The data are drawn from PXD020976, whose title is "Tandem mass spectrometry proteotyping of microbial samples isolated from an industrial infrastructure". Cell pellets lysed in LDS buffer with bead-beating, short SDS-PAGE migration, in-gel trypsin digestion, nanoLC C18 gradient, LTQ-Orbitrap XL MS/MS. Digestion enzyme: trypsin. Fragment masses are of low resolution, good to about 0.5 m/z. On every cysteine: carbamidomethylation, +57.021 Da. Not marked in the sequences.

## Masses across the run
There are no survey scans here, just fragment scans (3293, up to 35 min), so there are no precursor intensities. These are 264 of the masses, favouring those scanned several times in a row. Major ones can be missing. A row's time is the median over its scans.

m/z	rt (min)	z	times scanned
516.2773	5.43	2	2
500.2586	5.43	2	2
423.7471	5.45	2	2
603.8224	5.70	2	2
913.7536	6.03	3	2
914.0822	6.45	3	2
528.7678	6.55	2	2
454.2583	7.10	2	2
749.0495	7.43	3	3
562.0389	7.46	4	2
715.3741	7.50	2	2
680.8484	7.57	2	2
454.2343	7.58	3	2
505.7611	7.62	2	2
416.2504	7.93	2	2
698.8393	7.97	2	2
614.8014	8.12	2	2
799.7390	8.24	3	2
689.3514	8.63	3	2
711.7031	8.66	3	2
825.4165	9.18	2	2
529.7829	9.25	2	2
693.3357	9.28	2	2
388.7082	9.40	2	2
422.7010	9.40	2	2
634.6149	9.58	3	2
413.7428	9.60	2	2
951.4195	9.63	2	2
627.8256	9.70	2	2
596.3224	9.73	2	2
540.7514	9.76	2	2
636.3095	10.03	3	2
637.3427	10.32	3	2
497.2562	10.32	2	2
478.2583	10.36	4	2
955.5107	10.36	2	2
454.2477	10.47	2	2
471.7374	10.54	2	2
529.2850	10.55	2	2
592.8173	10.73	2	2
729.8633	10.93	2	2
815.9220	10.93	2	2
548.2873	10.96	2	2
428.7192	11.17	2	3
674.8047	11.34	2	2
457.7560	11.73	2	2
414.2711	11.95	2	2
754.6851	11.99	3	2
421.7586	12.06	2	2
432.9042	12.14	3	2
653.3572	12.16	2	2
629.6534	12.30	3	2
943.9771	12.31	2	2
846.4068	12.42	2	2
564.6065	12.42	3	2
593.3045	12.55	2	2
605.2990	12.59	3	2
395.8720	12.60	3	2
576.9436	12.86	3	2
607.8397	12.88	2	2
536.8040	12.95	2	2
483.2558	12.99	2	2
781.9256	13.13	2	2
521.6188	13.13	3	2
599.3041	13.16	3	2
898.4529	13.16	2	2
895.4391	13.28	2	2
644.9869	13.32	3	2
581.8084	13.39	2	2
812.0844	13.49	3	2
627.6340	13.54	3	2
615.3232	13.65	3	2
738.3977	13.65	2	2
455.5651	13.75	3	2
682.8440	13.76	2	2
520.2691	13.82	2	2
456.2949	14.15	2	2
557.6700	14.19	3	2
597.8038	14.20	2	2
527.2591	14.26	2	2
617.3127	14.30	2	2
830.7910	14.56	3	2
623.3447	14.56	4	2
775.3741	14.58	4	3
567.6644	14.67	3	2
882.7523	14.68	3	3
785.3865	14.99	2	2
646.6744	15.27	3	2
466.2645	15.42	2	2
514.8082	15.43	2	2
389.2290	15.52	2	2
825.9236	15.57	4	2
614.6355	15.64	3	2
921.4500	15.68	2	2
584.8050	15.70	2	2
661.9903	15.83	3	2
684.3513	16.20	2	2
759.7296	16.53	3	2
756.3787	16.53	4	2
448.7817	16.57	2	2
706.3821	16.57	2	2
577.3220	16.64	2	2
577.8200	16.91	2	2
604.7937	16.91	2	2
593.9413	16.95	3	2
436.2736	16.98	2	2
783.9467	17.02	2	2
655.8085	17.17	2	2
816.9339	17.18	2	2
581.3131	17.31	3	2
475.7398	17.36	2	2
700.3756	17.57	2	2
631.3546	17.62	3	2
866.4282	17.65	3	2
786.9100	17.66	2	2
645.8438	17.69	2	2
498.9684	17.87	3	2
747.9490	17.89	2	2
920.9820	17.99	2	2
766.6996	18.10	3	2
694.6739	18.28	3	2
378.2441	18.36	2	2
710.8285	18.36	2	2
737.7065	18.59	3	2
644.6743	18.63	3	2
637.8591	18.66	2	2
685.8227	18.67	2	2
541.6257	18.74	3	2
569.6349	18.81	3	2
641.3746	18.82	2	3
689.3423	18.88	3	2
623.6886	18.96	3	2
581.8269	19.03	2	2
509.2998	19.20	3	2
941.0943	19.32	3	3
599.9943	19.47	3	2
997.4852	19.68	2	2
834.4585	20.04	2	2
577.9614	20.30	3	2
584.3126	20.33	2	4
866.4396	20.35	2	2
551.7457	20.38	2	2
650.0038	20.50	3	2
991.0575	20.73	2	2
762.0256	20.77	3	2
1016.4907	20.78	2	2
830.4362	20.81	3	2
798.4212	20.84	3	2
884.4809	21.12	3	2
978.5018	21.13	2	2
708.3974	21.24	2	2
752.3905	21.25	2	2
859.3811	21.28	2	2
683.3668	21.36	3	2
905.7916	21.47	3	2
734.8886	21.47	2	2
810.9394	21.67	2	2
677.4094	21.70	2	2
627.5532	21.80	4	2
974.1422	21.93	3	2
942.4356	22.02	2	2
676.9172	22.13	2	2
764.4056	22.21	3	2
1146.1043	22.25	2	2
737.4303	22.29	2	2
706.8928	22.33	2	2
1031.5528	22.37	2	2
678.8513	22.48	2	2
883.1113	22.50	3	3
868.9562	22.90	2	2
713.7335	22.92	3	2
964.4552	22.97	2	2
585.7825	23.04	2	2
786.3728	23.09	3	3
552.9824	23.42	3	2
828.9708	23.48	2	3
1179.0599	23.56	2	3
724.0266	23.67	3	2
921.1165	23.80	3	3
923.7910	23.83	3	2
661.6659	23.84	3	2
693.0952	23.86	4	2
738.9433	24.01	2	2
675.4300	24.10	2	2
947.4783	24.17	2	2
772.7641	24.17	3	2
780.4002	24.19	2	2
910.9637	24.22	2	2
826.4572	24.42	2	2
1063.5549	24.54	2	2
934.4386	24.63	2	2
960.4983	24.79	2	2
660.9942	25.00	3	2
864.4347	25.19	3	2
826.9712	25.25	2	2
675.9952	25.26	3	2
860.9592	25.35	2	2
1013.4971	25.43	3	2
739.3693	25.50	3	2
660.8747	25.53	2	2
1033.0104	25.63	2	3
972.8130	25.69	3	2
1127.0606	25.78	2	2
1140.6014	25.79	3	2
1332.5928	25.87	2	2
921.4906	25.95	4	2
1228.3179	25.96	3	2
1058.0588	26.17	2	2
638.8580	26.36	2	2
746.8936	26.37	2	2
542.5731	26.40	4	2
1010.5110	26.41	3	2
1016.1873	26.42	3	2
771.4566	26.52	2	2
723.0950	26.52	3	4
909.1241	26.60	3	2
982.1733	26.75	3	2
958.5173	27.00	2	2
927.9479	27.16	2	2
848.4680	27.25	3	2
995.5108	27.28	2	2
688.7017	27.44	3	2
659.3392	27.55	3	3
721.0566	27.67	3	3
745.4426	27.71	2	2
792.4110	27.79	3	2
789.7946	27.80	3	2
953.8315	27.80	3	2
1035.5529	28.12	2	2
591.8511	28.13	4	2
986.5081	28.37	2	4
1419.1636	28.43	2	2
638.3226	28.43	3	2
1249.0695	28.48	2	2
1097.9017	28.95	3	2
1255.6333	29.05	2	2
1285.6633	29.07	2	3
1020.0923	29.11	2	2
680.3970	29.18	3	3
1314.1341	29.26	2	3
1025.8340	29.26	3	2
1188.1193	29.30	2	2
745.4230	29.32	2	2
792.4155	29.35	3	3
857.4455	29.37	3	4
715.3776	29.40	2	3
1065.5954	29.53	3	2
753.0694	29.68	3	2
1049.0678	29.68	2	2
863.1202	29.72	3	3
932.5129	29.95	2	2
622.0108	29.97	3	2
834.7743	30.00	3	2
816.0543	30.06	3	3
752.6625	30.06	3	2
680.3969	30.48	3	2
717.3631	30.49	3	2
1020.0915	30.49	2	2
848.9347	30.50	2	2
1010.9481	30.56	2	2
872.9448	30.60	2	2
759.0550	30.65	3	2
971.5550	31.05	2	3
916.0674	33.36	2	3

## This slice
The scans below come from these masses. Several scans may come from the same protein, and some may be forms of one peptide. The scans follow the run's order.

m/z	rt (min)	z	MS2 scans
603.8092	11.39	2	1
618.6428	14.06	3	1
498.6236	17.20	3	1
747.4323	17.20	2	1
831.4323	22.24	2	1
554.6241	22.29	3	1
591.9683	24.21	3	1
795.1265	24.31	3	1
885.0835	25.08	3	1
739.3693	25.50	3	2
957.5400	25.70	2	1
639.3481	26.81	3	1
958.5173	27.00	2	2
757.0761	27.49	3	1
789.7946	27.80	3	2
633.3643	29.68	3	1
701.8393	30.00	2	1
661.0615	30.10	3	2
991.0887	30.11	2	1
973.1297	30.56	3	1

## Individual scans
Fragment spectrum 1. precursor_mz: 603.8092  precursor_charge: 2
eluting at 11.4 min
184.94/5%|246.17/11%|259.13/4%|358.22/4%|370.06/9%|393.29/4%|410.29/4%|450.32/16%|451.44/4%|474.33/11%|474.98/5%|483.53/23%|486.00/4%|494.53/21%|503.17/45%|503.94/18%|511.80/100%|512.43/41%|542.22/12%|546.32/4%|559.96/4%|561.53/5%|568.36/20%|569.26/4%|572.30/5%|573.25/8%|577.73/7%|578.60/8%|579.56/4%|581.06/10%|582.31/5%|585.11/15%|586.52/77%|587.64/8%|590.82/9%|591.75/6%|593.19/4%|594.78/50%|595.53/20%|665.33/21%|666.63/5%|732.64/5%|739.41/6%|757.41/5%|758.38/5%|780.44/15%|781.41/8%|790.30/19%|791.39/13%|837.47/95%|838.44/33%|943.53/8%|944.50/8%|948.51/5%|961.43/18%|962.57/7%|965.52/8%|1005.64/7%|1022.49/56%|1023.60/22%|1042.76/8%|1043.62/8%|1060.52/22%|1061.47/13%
Possible peptides:
1) ALGQGDSQGFVK (secure, 99%)
Protein: Dihydrolipoyl dehydrogenase (lpdA_2, A0AA86J165, Limnobacter thiooxidans)
Annotation: 246.17 y2 | 370.06 b4 | 393.29 y3 | 450.32 y4 | 451.44 y4 M+1 | 474.33 y9-H2O 2+ | 483.53 y9 2+ | 511.80 y10 2+ | 542.22 b6 | 568.36 y11 2+ | 594.78 precursor-H2O 2+ | 665.33 y6 | 739.41 b8-H2O | 757.41 b8 | 780.44 y7 | 781.41 y7 M+1 | 837.47 y8 | 838.44 y8 M+1 | 943.53 b10-H2O | 944.50 b10-NH3 | 948.51 y9-NH3 | 961.43 b10 | 962.57 b10 M+1 | 965.52 y9 | 1022.49 y10 | 1023.60 y10 M+1 | 1060.52 b11 | 1061.47 b11 M+1

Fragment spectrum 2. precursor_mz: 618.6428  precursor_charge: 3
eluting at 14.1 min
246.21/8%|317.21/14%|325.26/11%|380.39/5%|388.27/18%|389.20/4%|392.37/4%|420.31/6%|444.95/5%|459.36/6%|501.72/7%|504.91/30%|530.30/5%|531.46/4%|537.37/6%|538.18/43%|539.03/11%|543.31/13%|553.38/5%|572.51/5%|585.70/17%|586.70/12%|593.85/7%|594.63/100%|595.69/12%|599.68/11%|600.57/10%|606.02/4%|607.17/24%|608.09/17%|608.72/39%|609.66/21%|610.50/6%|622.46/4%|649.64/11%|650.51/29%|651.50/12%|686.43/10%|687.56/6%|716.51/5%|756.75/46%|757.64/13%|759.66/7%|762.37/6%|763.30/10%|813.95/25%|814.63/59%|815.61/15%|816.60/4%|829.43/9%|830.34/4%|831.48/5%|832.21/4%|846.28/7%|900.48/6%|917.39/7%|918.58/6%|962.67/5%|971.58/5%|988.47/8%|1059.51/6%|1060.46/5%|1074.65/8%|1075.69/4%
Possible peptides:
1) QVDPNIIGEEHYNVAR (probable, 95%)
Protein: ATP synthase subunit beta (atpD, A0AA86MJM3, Limnobacter thiooxidans)
Annotation: 246.21 y2 | 380.39 y6 2+ | 459.36 y4 | 504.91 y13 3+ | 538.18 y9 2+ | 543.31 y14 3+ | 594.63 y10 2+ | 622.46 y5 | 756.75 y13 2+ | 762.37 b7-H2O | 763.30 b7-NH3 | 813.95 y14 2+ | 1074.65 y9 | 1075.69 y9 M+1

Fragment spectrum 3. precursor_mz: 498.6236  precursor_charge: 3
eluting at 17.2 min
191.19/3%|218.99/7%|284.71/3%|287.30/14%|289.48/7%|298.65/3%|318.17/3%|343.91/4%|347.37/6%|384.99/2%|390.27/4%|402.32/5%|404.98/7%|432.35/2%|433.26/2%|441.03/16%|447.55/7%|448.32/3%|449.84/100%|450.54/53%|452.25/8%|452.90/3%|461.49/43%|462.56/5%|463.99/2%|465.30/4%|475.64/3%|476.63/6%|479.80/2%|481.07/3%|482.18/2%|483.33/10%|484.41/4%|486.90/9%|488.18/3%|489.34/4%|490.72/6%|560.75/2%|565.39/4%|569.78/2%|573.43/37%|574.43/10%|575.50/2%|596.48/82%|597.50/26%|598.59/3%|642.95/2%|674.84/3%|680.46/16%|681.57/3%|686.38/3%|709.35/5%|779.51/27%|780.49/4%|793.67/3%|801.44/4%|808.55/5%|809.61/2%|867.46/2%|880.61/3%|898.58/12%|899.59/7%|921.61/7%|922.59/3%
Possible peptides:
1) KPVASLPDLPTLDK (secure, 99%)
Protein: Tripartite tricarboxylate transporter substrate-binding protein (RGQ30_27160, A0AA86J8T1, Limnobacter thiooxidans)
Annotation: 287.30 y5 2+ | 347.37 b7 2+ | 404.98 b8 2+ | 441.03 y8-H2O 2+ | 449.84 y8 2+ | 452.25 b9-H2O 2+ | 461.49 b9 2+ | 483.33 b5 | 484.41 b5 M+1 | 573.43 y5 | 574.43 y5 M+1 | 596.48 b6 | 597.50 b6 M+1 | 801.44 y7 | 808.55 b8 | 809.61 b8 M+1 | 898.58 y8 | 899.59 y8 M+1 | 921.61 b9 | 922.59 b9 M+1

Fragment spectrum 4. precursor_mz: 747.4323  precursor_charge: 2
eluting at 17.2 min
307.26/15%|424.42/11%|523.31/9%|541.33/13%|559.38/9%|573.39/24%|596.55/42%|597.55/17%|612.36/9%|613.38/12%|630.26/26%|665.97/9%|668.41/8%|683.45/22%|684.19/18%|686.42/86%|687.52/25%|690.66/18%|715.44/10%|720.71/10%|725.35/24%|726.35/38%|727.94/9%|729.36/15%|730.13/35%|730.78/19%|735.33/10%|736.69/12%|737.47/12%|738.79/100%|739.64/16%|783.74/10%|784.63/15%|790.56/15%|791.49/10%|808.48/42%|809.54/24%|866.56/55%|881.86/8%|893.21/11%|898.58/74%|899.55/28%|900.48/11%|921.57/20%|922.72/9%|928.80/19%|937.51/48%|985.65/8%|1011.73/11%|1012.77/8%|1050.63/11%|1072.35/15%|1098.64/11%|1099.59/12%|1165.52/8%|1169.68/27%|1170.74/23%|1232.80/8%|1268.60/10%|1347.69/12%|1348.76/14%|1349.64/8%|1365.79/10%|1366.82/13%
Same neutral mass as scan 3, at another charge and at about the same time. Recurring here: scan 3's b6, b8, b9, y5 and y8.
Possible peptides:
1) KPVASLPDLPTLDK (secure, 99%)
Protein: Tripartite tricarboxylate transporter substrate-binding protein (RGQ30_27160, A0AA86J8T1, Limnobacter thiooxidans)
Annotation: 307.26 b3-H2O | 573.39 y5 | 596.55 b6 | 597.55 b6 M+1 | 668.41 y6-H2O | 683.45 y13 2+ | 686.42 y6 | 687.52 y6 M+1 | 738.79 precursor-H2O 2+ | 790.56 b8-H2O | 808.48 b8 | 809.54 b8 M+1 | 898.58 y8 | 899.55 y8 M+1 | 921.57 b9 | 922.72 b9 M+1 | 1011.73 y9 | 1012.77 y9 M+1 | 1098.64 y10 | 1169.68 y11 | 1170.74 y11 M+1 | 1232.80 b12 | 1268.60 y12 | 1347.69 b13 | 1348.76 y13-NH3 | 1349.64 y13-NH3 M+1 | 1365.79 y13

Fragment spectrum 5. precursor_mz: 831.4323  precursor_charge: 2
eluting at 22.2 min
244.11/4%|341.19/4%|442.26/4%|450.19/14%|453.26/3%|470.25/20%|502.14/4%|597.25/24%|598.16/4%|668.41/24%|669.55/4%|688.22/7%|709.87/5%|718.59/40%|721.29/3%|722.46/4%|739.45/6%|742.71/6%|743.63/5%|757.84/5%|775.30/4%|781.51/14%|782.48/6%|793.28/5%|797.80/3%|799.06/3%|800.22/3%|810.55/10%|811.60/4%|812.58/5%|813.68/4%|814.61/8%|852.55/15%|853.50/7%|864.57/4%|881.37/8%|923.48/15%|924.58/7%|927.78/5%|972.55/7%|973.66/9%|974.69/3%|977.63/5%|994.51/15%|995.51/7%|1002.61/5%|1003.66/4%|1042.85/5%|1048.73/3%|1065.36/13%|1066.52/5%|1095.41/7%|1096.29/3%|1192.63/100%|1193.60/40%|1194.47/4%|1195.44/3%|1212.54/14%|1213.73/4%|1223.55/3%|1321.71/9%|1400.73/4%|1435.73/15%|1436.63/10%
Possible peptides:
1) IINEPTAAALAFGMDK (secure, 99%)
Protein: Chaperone protein DnaK (dnaK, A0AA86M8P8, Limnobacter thiooxidans)
Annotation: 244.11 y2-H2O | 341.19 b3 | 442.26 a4 | 450.19 y4 | 453.26 b4-NH3 | 470.25 b4 | 597.25 y5 | 598.16 y5 M+1 | 668.41 b6 or y6 | 718.59 y14 2+ | 721.29 b7-H2O | 722.46 b7-NH3 | 739.45 b7 | 781.51 y7 | 793.28 b8-NH3 | 810.55 b8 | 811.60 b8 M+1 | 852.55 y8 | 864.57 b9-NH3 | 881.37 b9 | 923.48 y9 | 924.58 y9 M+1 | 994.51 y10 or b10 | 1048.73 b11-NH3 | 1065.36 b11 | 1066.52 b11 M+1 | 1192.63 y12 | 1193.60 y12 M+1 | 1212.54 b12 | 1213.73 b12 M+1 | 1321.71 y13 | 1400.73 b14 | 1435.73 y14 | 1436.63 y14 M+1

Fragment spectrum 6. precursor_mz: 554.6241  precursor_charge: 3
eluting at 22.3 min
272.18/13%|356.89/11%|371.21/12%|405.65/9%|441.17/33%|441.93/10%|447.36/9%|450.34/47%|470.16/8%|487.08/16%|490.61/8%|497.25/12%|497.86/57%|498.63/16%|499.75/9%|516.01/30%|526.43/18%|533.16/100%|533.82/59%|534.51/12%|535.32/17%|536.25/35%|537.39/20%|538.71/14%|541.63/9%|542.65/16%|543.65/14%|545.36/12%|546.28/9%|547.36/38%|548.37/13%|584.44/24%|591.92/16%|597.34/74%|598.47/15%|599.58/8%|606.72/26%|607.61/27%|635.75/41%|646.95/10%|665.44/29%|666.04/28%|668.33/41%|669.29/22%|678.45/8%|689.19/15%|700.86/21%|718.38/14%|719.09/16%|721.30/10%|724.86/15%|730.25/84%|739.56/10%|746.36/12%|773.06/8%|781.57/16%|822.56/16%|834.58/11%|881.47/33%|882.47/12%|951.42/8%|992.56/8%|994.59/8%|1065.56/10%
The same neutral mass as scan 5, in a different charge state and at about the same time. Shared peaks include scan 5's b4, b7, b9, b11, y4, y5, y7 and y14 2+.
Possible peptides:
1) IINEPTAAALAFGMDK (secure, 99%)
Protein: Chaperone protein DnaK (dnaK, A0AA86M8P8, Limnobacter thiooxidans)
Annotation: 441.17 b9 2+ | 450.34 y4 | 470.16 b4 | 497.86 y10 2+ or b10 2+ | 533.16 b11 2+ | 597.34 y5 | 598.47 y5 M+1 | 635.75 b13 2+ | 668.33 y6 or b6 | 700.86 b14 2+ | 718.38 y14 2+ | 739.56 b7 | 781.57 y7 | 881.47 b9 | 882.47 b9 M+1 | 994.59 y10 or b10 | 1065.56 b11

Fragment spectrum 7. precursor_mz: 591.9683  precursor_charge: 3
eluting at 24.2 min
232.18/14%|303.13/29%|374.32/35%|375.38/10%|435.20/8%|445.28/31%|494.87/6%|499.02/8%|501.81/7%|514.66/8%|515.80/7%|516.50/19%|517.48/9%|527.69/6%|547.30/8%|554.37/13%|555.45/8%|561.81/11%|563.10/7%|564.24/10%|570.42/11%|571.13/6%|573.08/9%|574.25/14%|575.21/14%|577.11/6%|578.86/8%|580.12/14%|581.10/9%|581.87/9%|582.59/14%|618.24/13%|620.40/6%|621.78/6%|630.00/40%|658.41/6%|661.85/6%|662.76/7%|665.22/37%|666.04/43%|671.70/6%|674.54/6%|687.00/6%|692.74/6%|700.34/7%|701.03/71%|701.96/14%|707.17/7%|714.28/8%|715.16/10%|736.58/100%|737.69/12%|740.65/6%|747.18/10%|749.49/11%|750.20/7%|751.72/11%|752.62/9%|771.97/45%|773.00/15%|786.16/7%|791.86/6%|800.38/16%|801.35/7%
Possible peptides:
1) VNDFAAEVAAQAAAAAAGR (secure, 99%)
Protein: Elongation factor Ts (tsf, A0AA86J0W0, Limnobacter thiooxidans)
Annotation: 232.18 y2 | 303.13 y3 | 374.32 y4 | 375.38 y4 M+1 | 445.28 y5 | 494.87 b10 2+ | 514.66 y12 2+ | 516.50 y6 | 517.48 y6 M+1 | 547.30 b5 | 578.86 y13 2+ | 618.24 b6 | 630.00 b13 2+ | 658.41 y8 | 665.22 b14 2+ | 701.03 b15 2+ | 736.58 b16 2+ | 747.18 b7 | 771.97 b17 2+ | 800.38 b18 2+

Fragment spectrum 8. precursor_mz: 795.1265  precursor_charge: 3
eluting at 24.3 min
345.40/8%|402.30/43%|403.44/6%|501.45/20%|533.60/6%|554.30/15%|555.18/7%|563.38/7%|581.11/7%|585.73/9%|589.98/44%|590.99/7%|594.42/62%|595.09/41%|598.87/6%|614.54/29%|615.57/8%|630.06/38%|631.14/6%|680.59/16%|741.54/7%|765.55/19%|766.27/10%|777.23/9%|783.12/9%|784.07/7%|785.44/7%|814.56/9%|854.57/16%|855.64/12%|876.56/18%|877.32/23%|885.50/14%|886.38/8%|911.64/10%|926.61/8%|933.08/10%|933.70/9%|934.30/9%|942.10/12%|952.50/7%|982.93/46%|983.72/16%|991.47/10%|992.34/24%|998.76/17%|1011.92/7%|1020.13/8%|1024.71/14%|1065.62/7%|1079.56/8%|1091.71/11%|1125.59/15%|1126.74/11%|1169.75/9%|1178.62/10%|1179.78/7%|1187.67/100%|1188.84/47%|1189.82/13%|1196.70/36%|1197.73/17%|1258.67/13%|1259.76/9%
Possible peptides:
1) LIDKASLLGLTAPEM[+15.9949]TVLVGGLR (secure, 99%)
Protein: Catalase-peroxidase (katG, A0AA86M8G9, Limnobacter thiooxidans)
Annotation: 345.40 y3 | 402.30 y4 | 403.44 y4 M+1 | 501.45 y5 | 563.38 b11 2+ | 589.98 b12-H2O 2+ | 594.42 y11 2+ | 598.87 b12 2+ | 614.54 y6 | 615.57 y6 M+1 | 630.06 y12 2+ | 680.59 y13 2+ | 741.54 b7 | 765.55 y15 2+ | 785.44 b15 2+ | 814.56 y8 | 854.57 b8 | 876.56 b17-H2O 2+ | 885.50 b17 2+ | 911.64 b9 | 933.08 b18-H2O 2+ | 942.10 b18 2+ | 991.47 b19 2+ | 1020.13 b20 2+ | 1024.71 b10 | 1125.59 b11 | 1126.74 b11 M+1 | 1187.67 y11 | 1188.84 y11 M+1 | 1196.70 b12 | 1197.73 b12 M+1 | 1258.67 y12 | 1259.76 y12 M+1

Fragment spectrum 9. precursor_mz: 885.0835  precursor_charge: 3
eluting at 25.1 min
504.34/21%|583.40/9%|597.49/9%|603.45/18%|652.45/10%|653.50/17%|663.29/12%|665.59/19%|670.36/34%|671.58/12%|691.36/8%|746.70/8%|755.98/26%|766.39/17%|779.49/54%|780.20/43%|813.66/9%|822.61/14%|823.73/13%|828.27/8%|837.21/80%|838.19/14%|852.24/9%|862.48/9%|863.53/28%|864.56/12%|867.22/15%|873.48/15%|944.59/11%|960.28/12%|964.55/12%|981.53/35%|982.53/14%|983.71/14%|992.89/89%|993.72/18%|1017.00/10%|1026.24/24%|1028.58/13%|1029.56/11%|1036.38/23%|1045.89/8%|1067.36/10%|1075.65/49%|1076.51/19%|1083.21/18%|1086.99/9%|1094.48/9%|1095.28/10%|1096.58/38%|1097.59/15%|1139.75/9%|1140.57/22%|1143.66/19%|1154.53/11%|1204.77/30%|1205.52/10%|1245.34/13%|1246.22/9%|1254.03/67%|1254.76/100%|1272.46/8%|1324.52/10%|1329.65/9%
Possible peptides:
1) LLNQNSPLTDPMGEDFDYVEEVK (secure, 99%)
Protein: Catalase-peroxidase (katG, A0AA86M8G9, Limnobacter thiooxidans)
Annotation: 504.34 y4 | 583.40 b5 | 597.49 b11 2+ | 603.45 y5 | 665.59 y11 2+ | 670.36 b6 | 691.36 b13 2+ | 746.70 b14-H2O 2+ | 755.98 b14 2+ | 766.39 y6 | 779.49 y13 2+ | 813.66 b15 2+ | 837.21 y14 2+ | 862.48 b8-H2O | 944.59 b17 2+ | 964.55 b9-NH3 | 981.53 b9 | 982.53 b9 M+1 | 992.89 y17 2+ | 1017.00 b18-H2O 2+ | 1026.24 b18 2+ | 1028.58 y8 | 1029.56 y8 M+1 | 1075.65 b19 2+ | 1096.58 b10 | 1097.59 b10 M+1 | 1143.66 y9 | 1204.77 b21 2+ | 1254.03 b22 2+ | 1272.46 y10 | 1329.65 y11

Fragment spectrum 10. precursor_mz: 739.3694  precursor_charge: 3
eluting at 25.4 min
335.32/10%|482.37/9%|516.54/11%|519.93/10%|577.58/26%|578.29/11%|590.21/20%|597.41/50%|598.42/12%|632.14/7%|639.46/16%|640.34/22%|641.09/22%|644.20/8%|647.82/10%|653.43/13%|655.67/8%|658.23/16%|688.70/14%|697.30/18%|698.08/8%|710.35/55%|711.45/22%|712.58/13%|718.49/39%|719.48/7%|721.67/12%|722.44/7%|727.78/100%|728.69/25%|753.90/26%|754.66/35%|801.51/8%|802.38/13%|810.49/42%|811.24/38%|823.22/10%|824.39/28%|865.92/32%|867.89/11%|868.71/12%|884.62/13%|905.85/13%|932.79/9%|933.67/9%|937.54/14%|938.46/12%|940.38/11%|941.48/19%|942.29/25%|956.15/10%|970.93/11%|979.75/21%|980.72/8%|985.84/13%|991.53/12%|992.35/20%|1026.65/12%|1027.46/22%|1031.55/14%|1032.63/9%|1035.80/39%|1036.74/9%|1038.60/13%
Possible peptides:
1) RPEALTTDFFTNLLDM[+15.9949]STK (secure, 98%)
Protein: Catalase-peroxidase (katG, A0AA86M8G9, Limnobacter thiooxidans)
Annotation: 335.32 y3 | 482.37 y4 | 516.54 b9 2+ | 519.93 y9 2+ | 597.41 y5 | 598.42 y5 M+1 | 640.34 b11 2+ or a6 | 697.30 b12 2+ | 710.35 y6 | 711.45 y6 M+1 | 753.90 b13 2+ | 801.51 b14-H2O 2+ | 810.49 b14 2+ | 867.89 b15 2+ | 884.62 b8 | 937.54 y8 | 941.48 b16 2+ | 1031.55 b9 | 1032.63 b9 M+1 | 1035.80 b18 2+ | 1038.60 y9

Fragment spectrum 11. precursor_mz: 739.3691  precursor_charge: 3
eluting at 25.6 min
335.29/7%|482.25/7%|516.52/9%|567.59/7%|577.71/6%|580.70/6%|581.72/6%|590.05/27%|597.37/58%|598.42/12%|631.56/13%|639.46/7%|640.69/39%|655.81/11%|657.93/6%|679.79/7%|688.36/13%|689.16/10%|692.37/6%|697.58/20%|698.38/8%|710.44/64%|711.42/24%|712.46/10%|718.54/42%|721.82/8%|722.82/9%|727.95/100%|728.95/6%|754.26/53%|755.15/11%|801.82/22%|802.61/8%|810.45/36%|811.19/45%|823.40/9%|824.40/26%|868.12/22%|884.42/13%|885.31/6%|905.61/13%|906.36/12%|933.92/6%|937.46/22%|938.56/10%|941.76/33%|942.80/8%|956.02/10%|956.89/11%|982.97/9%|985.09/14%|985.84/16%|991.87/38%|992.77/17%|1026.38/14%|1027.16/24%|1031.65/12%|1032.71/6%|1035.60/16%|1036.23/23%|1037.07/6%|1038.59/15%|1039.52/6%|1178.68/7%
The same precursor as scan 10 and at about the same time. Shared peaks include scan 10's b16 2+, b18 2+, y3, y4, y5, y6, y8 and y9.
Possible peptides:
1) RPEALTTDFFTNLLDM[+15.9949]STK (secure, 99%)
Protein: Catalase-peroxidase (katG, A0AA86M8G9, Limnobacter thiooxidans)
Annotation: 335.29 y3 | 482.25 y4 | 516.52 b9 2+ | 567.59 b5 | 590.05 b10 2+ | 597.37 y5 | 598.42 y5 M+1 | 631.56 b11-H2O 2+ | 640.69 b11 2+ | 657.93 y11-H2O 2+ | 688.36 b12-H2O 2+ | 692.37 y6-H2O | 697.58 b12 2+ | 710.44 y6 | 711.42 y6 M+1 | 754.26 b13 2+ | 810.45 b14 2+ | 823.40 y7 | 868.12 b15 2+ | 884.42 b8 | 885.31 b8 M+1 | 937.46 y8 | 938.56 y8 M+1 | 941.76 b16 2+ | 985.09 b17 2+ | 1031.65 b9 | 1032.71 b9 M+1 | 1035.60 b18 2+ | 1038.59 y9 | 1039.52 y9 M+1 | 1178.68 b10

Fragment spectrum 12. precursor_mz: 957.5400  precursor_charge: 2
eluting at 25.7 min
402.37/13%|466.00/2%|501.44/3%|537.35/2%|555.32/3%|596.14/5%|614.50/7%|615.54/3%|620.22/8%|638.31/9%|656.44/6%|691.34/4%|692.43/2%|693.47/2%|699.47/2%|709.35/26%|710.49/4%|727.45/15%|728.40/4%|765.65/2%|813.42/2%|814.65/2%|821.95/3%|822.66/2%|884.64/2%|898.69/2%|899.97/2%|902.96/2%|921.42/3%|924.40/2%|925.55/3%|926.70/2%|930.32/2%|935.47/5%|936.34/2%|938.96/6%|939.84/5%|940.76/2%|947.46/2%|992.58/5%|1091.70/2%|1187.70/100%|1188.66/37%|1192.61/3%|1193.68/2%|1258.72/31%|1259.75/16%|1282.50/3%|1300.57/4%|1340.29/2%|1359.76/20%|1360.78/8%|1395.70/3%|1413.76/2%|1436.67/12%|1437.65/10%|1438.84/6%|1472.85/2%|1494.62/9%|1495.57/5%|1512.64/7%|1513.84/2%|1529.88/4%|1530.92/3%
Compared with scan 8, the neutral mass is about 469.29 Da lighter. Shared peaks include that scan's y4, y5, y6, y11, y12 and y15 2+. Shifted by that mass: that scan's b10 to 555.32 (b6 here), b11 to 656.44 (b7 here), b12 to 727.45 (b8 here).
Possible peptides:
1) ASLLGLTAPEM[+15.9949]TVLVGGLR (secure, 99%)
Protein: Catalase-peroxidase (katG, A0AA86M8G9, Limnobacter thiooxidans)
Annotation: 402.37 y4 | 501.44 y5 | 537.35 b6-H2O | 555.32 b6 | 614.50 y6 | 615.54 y6 M+1 | 638.31 b7-H2O | 656.44 b7 | 709.35 b8-H2O | 727.45 b8 | 728.40 b8 M+1 | 765.65 y15 2+ | 821.95 y16 2+ | 925.55 a10 | 935.47 b10-H2O | 936.34 b10-H2O M+1 | 1187.70 y11 | 1188.66 y11 M+1 | 1258.72 y12 | 1259.75 y12 M+1 | 1300.57 b13 | 1359.76 y13 | 1360.78 y13 M+1 | 1395.70 b14-H2O | 1413.76 b14 | 1472.85 y14 | 1529.88 y15 | 1530.92 y15 M+1

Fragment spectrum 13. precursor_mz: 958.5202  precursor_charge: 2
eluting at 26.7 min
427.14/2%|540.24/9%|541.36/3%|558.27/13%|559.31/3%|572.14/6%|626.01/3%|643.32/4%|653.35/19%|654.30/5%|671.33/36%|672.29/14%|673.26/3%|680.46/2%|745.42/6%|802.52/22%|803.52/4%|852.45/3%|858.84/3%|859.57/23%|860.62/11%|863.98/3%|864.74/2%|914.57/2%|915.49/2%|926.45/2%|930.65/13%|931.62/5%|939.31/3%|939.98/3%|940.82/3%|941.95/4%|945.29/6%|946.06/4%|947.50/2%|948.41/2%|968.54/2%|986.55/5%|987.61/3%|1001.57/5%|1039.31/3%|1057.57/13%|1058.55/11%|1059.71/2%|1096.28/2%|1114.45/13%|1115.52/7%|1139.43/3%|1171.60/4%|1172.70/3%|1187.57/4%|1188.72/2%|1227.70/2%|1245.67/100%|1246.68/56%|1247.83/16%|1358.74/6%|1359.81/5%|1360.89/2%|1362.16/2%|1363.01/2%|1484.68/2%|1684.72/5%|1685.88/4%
Possible peptides:
1) VITMLIPFAAGGPTDTVGR (secure, 99%)
Protein: Tripartite tricarboxylate transporter substrate-binding protein (RGQ30_27160, A0AA86J8T1, Limnobacter thiooxidans)
Annotation: 427.14 b4-H2O | 540.24 b5-H2O | 541.36 b5-H2O M+1 | 558.27 b5 | 559.31 b5 M+1 | 643.32 a6 | 653.35 b6-H2O | 654.30 b6-H2O M+1 | 671.33 b6 | 672.29 b6 M+1 | 745.42 y7 | 802.52 y8 | 803.52 y8 M+1 | 852.45 y17 2+ | 859.57 y9 | 860.62 y9 M+1 | 915.49 b8 | 930.65 y10 | 931.62 y10 M+1 | 968.54 b9-H2O | 986.55 b9 | 987.61 b9 M+1 | 1001.57 y11 | 1057.57 b10 | 1058.55 b10 M+1 | 1114.45 b11 | 1115.52 b11 M+1 | 1171.60 b12 | 1172.70 b12 M+1 | 1227.70 y13-H2O | 1245.67 y13 | 1246.68 y13 M+1 | 1358.74 y14 | 1359.81 y14 M+1 | 1484.68 b15 | 1684.72 b17

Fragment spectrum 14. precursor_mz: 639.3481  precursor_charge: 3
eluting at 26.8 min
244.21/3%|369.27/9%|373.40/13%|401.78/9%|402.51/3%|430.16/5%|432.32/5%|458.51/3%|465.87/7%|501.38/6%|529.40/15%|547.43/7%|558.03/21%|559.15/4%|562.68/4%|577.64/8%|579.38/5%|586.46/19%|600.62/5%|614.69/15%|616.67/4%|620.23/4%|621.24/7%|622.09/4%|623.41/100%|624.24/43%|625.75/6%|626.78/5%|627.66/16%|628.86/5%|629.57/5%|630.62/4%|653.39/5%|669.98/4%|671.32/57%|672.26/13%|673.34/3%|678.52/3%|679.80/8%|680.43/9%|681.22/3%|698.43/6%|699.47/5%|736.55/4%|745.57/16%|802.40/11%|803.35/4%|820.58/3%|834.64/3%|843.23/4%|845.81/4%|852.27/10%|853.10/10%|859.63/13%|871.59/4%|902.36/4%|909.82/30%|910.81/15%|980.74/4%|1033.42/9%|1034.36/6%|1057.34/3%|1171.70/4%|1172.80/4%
The same neutral mass as scan 13, in a different charge state and at about the same time. The peaks in common include that scan's b6, b12, y7, y8, y9 and y17 2+.
Possible peptides:
1) VITMLIPFAAGGPTDTVGR (secure, 99%)
Protein: Tripartite tricarboxylate transporter substrate-binding protein (RGQ30_27160, A0AA86J8T1, Limnobacter thiooxidans)
Annotation: 373.40 y7 2+ | 401.78 y8 2+ | 432.32 y4 | 465.87 y10 2+ | 501.38 y11 2+ | 529.40 b10 2+ or y5-H2O | 547.43 y5 | 558.03 b11 2+ | 586.46 b12 2+ | 614.69 y13-H2O 2+ or y13-NH3 2+ | 623.41 y13 2+ | 653.39 b6-H2O | 671.32 b6 | 672.26 b6 M+1 | 679.80 y14 2+ | 736.55 y15 2+ | 745.57 y7 | 802.40 y8 | 803.35 y8 M+1 | 852.27 y17 2+ | 859.63 y9 | 871.59 b18 2+ | 1171.70 b12 | 1172.80 b12 M+1

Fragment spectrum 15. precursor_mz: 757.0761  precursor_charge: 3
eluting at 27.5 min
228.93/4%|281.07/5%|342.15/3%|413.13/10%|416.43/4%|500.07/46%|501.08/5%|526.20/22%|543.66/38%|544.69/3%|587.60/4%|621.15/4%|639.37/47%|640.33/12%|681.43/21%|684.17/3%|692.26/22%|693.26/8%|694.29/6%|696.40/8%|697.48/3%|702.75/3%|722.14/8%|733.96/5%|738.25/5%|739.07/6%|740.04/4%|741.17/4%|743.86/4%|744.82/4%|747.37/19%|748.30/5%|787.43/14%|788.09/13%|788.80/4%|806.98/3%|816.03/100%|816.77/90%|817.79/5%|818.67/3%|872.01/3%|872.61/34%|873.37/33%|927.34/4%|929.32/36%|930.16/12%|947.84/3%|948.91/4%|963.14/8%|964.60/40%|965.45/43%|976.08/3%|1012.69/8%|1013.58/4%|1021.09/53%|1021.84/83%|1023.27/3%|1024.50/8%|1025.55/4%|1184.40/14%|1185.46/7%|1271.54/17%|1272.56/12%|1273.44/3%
Possible peptides:
1) DIIAILGMDELSPEDKLAVAR (secure, 99%)
Protein: ATP synthase subunit beta (atpD, A0AA86MJM3, Limnobacter thiooxidans)
Annotation: 228.93 b2 | 342.15 b3 | 413.13 b4 | 526.20 b5 | 543.66 y10 2+ | 639.37 b6 or y6-H2O | 696.40 b7 | 697.48 b7 M+1 | 787.43 y14 2+ | 816.03 y15 2+ | 872.61 y16 2+ | 927.34 b17 2+ | 929.32 y17 2+ | 963.14 b18 2+ | 964.60 y18 2+ | 1021.09 y19 2+ | 1184.40 b11 | 1185.46 b11 M+1 | 1271.54 b12 | 1272.56 b12 M+1

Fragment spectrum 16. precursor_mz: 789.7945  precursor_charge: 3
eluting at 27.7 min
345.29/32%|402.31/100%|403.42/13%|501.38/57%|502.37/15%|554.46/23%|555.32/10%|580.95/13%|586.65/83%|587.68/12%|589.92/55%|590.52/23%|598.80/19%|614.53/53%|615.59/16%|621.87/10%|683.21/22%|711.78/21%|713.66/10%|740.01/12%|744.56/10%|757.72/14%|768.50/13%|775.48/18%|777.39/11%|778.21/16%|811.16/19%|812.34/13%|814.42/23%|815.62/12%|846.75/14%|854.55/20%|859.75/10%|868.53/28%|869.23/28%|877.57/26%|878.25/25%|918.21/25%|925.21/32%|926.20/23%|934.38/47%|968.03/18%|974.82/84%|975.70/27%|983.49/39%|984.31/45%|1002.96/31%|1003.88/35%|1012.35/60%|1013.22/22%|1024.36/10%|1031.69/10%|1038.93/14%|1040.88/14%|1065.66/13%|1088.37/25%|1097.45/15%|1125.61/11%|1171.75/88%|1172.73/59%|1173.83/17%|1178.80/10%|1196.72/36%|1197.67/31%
Compared with scan 8, the neutral mass is about 16.00 Da lighter. The peaks in common include scan 8's b8, b12, y3, y4, y5 and y6. Moved by the same mass, divided by the ion's charge: scan 8's b17 2+ to 877.57, b18 2+ to 934.38, b19 2+ to 983.49, b20 2+ to 1012.35, y11 to 1171.75.
Possible peptides:
1) LIDKASLLGLTAPEMTVLVGGLR (secure, 99%)
Protein: Catalase-peroxidase (katG, A0AA86M8G9, Limnobacter thiooxidans)
Annotation: 345.29 y3 | 402.31 y4 | 403.42 y4 M+1 | 501.38 y5 | 502.37 y5 M+1 | 554.46 b11-H2O 2+ | 586.65 y11 2+ | 589.92 b12-H2O 2+ | 614.53 y6 | 615.59 y6 M+1 | 621.87 y12 2+ | 713.66 y7 | 757.72 y15 2+ | 768.50 b15-H2O 2+ | 854.55 b8 | 868.53 b17-H2O 2+ | 877.57 b17 2+ | 925.21 b18-H2O 2+ | 934.38 b18 2+ | 974.82 b19-H2O 2+ | 983.49 b19 2+ | 1012.35 b20 2+ | 1031.69 b21-H2O 2+ | 1040.88 b21 2+ | 1088.37 b22-H2O 2+ | 1097.45 b22 2+ | 1171.75 y11 | 1172.73 y11 M+1 | 1178.80 b12-H2O | 1196.72 b12 | 1197.67 b12 M+1

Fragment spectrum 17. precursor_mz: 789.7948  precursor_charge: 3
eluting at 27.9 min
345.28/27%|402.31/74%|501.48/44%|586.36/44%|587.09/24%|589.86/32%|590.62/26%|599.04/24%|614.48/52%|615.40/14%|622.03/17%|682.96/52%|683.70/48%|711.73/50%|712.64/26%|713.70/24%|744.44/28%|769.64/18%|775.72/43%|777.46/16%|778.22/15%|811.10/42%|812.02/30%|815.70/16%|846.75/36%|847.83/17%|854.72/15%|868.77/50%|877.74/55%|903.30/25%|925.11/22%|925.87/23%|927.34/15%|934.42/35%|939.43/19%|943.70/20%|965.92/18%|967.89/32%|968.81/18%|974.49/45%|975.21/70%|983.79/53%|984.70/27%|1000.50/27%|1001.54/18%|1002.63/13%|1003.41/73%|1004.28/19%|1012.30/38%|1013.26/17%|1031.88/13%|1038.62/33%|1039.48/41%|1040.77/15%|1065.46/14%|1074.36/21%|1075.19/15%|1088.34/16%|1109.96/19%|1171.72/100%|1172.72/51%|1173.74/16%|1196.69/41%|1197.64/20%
The same precursor as scan 16 and at about the same time. Shared peaks include that scan's b21 2+, y3, y4, y5, y6, y11, y11 2+ and y12 2+.
Possible peptides:
1) LIDKASLLGLTAPEMTVLVGGLR (secure, 99%)
Protein: Catalase-peroxidase (katG, A0AA86M8G9, Limnobacter thiooxidans)
Annotation: 345.28 y3 | 402.31 y4 | 501.48 y5 | 586.36 y11 2+ | 599.04 b12 2+ | 614.48 y6 | 615.40 y6 M+1 | 622.03 y12 2+ | 777.46 b15 2+ | 854.72 b8 | 877.74 b17 2+ | 925.11 b18-H2O 2+ | 934.42 b18 2+ | 983.79 b19 2+ | 1012.30 b20 2+ | 1031.88 b21-H2O 2+ | 1040.77 b21 2+ | 1088.34 b22-H2O 2+ | 1171.72 y11 | 1172.72 y11 M+1 | 1196.69 b12 | 1197.64 b12 M+1

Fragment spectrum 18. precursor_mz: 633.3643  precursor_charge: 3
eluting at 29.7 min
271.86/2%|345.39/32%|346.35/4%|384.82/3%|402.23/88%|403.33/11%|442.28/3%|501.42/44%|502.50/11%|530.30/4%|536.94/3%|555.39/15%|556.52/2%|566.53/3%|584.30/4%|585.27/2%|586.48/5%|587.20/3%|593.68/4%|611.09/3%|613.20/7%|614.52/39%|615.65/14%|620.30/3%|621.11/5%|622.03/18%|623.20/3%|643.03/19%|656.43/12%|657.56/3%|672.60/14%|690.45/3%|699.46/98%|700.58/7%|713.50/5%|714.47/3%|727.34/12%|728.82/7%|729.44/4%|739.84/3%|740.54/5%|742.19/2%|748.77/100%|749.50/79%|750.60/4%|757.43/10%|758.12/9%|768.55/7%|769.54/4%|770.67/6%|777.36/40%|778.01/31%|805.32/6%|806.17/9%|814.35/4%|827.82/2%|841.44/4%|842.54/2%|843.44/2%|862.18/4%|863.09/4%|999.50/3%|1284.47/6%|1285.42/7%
Relative to scan 12, this peptide measures about 15.99 Da lighter. The peaks in common include scan 12's b6, b7, b8, y4, y5 and y6. Shifted by that mass, divided by the ion's charge: scan 12's y15 2+ to 757.43.
Possible peptides:
1) ASLLGLTAPEMTVLVGGLR (secure, 99%)
Protein: Catalase-peroxidase (katG, A0AA86M8G9, Limnobacter thiooxidans)
Annotation: 345.39 y3 | 402.23 y4 | 403.33 y4 M+1 | 442.28 b5 | 501.42 y5 | 502.50 y5 M+1 | 555.39 b6 | 556.52 b6 M+1 | 586.48 y11 2+ | 614.52 y6 | 615.65 y6 M+1 | 622.03 y12 2+ | 643.03 b13 2+ | 656.43 b7 | 657.56 b7 M+1 | 672.60 y13 2+ | 699.46 b14 2+ | 713.50 y7 | 727.34 b8 | 757.43 y15 2+ | 777.36 b16 2+ | 806.17 b17 2+

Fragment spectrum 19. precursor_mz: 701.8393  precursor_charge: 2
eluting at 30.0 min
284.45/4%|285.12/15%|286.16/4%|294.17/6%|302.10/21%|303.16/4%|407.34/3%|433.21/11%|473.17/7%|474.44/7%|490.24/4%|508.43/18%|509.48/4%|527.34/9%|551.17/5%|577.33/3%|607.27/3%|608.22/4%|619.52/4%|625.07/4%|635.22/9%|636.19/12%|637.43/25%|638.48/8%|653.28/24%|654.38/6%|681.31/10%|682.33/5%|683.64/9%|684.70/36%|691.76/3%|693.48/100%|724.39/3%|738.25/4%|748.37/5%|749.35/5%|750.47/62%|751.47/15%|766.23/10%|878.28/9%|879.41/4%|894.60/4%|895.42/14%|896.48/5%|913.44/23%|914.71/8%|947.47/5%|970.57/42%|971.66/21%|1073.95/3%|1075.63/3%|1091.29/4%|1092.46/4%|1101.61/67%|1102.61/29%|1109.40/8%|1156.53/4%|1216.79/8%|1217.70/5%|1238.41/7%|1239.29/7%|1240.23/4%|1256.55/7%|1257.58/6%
Possible peptides:
1) WDMGYLETLFK (secure, 99%)
Protein: Catalase-peroxidase (katG, A0AA86M8G9, Limnobacter thiooxidans)
Annotation: 285.12 b2-NH3 | 294.17 y2 | 302.10 b2 | 407.34 y3 | 433.21 b3 | 490.24 b4 | 508.43 y4 | 509.48 y4 M+1 | 635.22 b5-H2O | 637.43 y5 | 638.48 y5 M+1 | 653.28 b5 | 654.38 b5 M+1 | 748.37 b6-H2O | 750.47 y6 | 751.47 y6 M+1 | 766.23 b6 | 895.42 b7 | 913.44 y7 | 970.57 y8 | 971.66 y8 M+1 | 1101.61 y9 | 1102.61 y9 M+1 | 1109.40 b9 | 1256.55 b10 | 1257.58 b10 M+1

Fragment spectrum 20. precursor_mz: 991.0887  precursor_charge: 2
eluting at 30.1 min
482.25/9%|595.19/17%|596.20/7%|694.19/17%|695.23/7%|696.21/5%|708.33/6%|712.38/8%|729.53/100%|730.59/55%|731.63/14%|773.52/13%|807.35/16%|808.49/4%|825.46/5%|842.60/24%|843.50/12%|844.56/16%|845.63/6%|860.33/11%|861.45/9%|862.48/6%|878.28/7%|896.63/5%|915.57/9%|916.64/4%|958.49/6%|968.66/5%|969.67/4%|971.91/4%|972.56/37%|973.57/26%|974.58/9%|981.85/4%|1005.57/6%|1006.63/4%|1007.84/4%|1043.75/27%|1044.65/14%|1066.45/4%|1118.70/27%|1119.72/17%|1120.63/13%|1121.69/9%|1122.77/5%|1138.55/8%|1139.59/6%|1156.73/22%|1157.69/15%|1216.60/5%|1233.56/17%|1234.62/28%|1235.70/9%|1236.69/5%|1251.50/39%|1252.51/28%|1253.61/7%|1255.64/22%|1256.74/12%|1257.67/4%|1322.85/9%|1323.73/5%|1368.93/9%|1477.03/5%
Possible peptides:
1) ISLADLIVLAGAAGVEAAAKK (probable, 90%)
Protein: Catalase-peroxidase (katG, A0AA86M8G9, Limnobacter thiooxidans)
Annotation: 482.25 b5-H2O | 773.52 y8 | 844.56 y9 | 845.63 y9 M+1 | 915.57 y10 | 916.64 y10 M+1 | 972.56 y11 | 973.57 y11 M+1 | 1043.75 y12 | 1044.65 y12 M+1 | 1156.73 y13 | 1157.69 y13 M+1 | 1368.93 y15

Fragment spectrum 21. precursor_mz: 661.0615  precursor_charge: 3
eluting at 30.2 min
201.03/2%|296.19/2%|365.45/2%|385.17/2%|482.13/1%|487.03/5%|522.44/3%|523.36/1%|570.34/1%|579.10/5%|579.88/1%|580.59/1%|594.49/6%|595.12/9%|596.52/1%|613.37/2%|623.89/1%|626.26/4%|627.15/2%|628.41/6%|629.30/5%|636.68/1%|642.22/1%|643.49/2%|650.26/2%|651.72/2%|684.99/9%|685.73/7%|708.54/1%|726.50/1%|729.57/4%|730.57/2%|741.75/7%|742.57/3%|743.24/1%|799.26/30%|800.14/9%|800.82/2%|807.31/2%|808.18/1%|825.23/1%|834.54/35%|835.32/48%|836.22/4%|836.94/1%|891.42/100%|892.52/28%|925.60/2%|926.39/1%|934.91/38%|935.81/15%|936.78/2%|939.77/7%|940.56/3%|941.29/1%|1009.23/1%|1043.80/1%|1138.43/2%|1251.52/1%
Possible peptides:
1) ISLADLIVLAGAAGVEAAAKK (secure, 99%)
Protein: Catalase-peroxidase (katG, A0AA86M8G9, Limnobacter thiooxidans)
Annotation: 201.03 b2 | 296.19 b3-H2O | 487.03 y11 2+ | 522.44 y12 2+ | 579.10 y13 2+ | 594.49 y19 3+ | 628.41 y14 2+ | 684.99 y15 2+ | 741.75 y16 2+ | 799.26 y17 2+ | 834.54 y18 2+ | 891.42 y19 2+ | 934.91 y20 2+

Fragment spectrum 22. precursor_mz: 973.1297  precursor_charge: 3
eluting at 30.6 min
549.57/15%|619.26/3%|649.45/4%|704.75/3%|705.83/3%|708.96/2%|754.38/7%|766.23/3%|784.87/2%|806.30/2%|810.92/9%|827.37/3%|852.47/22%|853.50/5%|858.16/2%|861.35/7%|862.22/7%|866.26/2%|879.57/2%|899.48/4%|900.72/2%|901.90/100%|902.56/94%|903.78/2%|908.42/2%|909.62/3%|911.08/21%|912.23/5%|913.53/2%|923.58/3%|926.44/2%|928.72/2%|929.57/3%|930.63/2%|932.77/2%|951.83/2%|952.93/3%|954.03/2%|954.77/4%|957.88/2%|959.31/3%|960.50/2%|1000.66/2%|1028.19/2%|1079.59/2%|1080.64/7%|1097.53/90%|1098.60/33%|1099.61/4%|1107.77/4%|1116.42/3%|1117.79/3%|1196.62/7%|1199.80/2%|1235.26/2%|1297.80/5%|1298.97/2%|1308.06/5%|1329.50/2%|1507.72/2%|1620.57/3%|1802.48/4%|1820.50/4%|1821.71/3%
Possible peptides:
1) TAEDYLGEEVTEAVITVPAYFNDSQR (probable, 90%)
Protein: Chaperone protein DnaK (dnaK, B2UBP3, Ralstonia pickettii)
Annotation: 549.57 y9 2+ | 619.26 y5 | 649.45 y11 2+ | 810.92 b15 2+ | 852.47 b16-H2O 2+ | 879.57 b8 | 901.90 b17-H2O 2+ | 911.08 b17 2+ | 929.57 y7 | 930.63 y7 M+1 | 1000.66 y8 | 1080.64 y9-NH3 | 1097.53 y9 | 1098.60 y9 M+1 | 1107.77 b10 | 1196.62 y10 | 1297.80 y11 | 1298.97 y11 M+1 | 1507.72 b14

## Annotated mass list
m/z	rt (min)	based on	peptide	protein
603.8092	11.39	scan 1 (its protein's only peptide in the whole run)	ALGQGDSQGFVK	Dihydrolipoyl dehydrogenase (A0AA86J165) (rests on one peptide)
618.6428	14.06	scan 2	QVDPNIIGEEHYNVAR	atpD
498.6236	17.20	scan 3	KPVASLPDLPTLDK	Tripartite tricarboxylate transporter substrate-binding protein (A0AA86J8T1)
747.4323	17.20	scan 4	KPVASLPDLPTLDK	Tripartite tricarboxylate transporter substrate-binding protein (A0AA86J8T1)
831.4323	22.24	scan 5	IINEPTAAALAFGMDK	dnaK
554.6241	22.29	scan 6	IINEPTAAALAFGMDK	dnaK
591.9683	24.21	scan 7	VNDFAAEVAAQAAAAAAGR	tsf
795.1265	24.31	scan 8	LIDKASLLGLTAPEM[+15.9949]TVLVGGLR	katG
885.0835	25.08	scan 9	LLNQNSPLTDPMGEDFDYVEEVK	katG
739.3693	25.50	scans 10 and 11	RPEALTTDFFTNLLDM[+15.9949]STK	katG
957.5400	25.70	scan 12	ASLLGLTAPEM[+15.9949]TVLVGGLR	katG
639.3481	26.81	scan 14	VITMLIPFAAGGPTDTVGR	Tripartite tricarboxylate transporter substrate-binding protein (A0AA86J8T1)
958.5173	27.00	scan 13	VITMLIPFAAGGPTDTVGR	Tripartite tricarboxylate transporter substrate-binding protein (A0AA86J8T1)
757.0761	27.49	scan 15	DIIAILGMDELSPEDKLAVAR	atpD
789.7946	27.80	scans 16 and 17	LIDKASLLGLTAPEMTVLVGGLR	katG
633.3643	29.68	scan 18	ASLLGLTAPEMTVLVGGLR	katG
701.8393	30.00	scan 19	WDMGYLETLFK	katG
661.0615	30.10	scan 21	ISLADLIVLAGAAGVEAAAKK	katG
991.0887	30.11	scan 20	ISLADLIVLAGAAGVEAAAKK	katG
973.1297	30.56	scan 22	TAEDYLGEEVTEAVITVPAYFNDSQR	dnaK

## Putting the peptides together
- Scans 2 and 15: 2 peptides of ATP synthase subunit beta (atpD, A0AA86MJM3, Limnobacter thiooxidans). These scans cover residues 346-361 and 375-395 of its 463 residues.
- Scans 3, 4, 13 and 14: 2 peptides of Tripartite tricarboxylate transporter substrate-binding protein (RGQ30_27160, A0AA86J8T1, Limnobacter thiooxidans). These scans cover residues 30-48 and 226-239 of its 325 residues.
- Scans 8, 9, 10, 11, 12, 16, 17, 18, 19, 20 and 21: 6 peptides of Catalase-peroxidase (katG, A0AA86M8G9, Limnobacter thiooxidans). These scans cover residues 36-58, 317-327, 527-547, 599-621 and 638-656 of its 730 residues.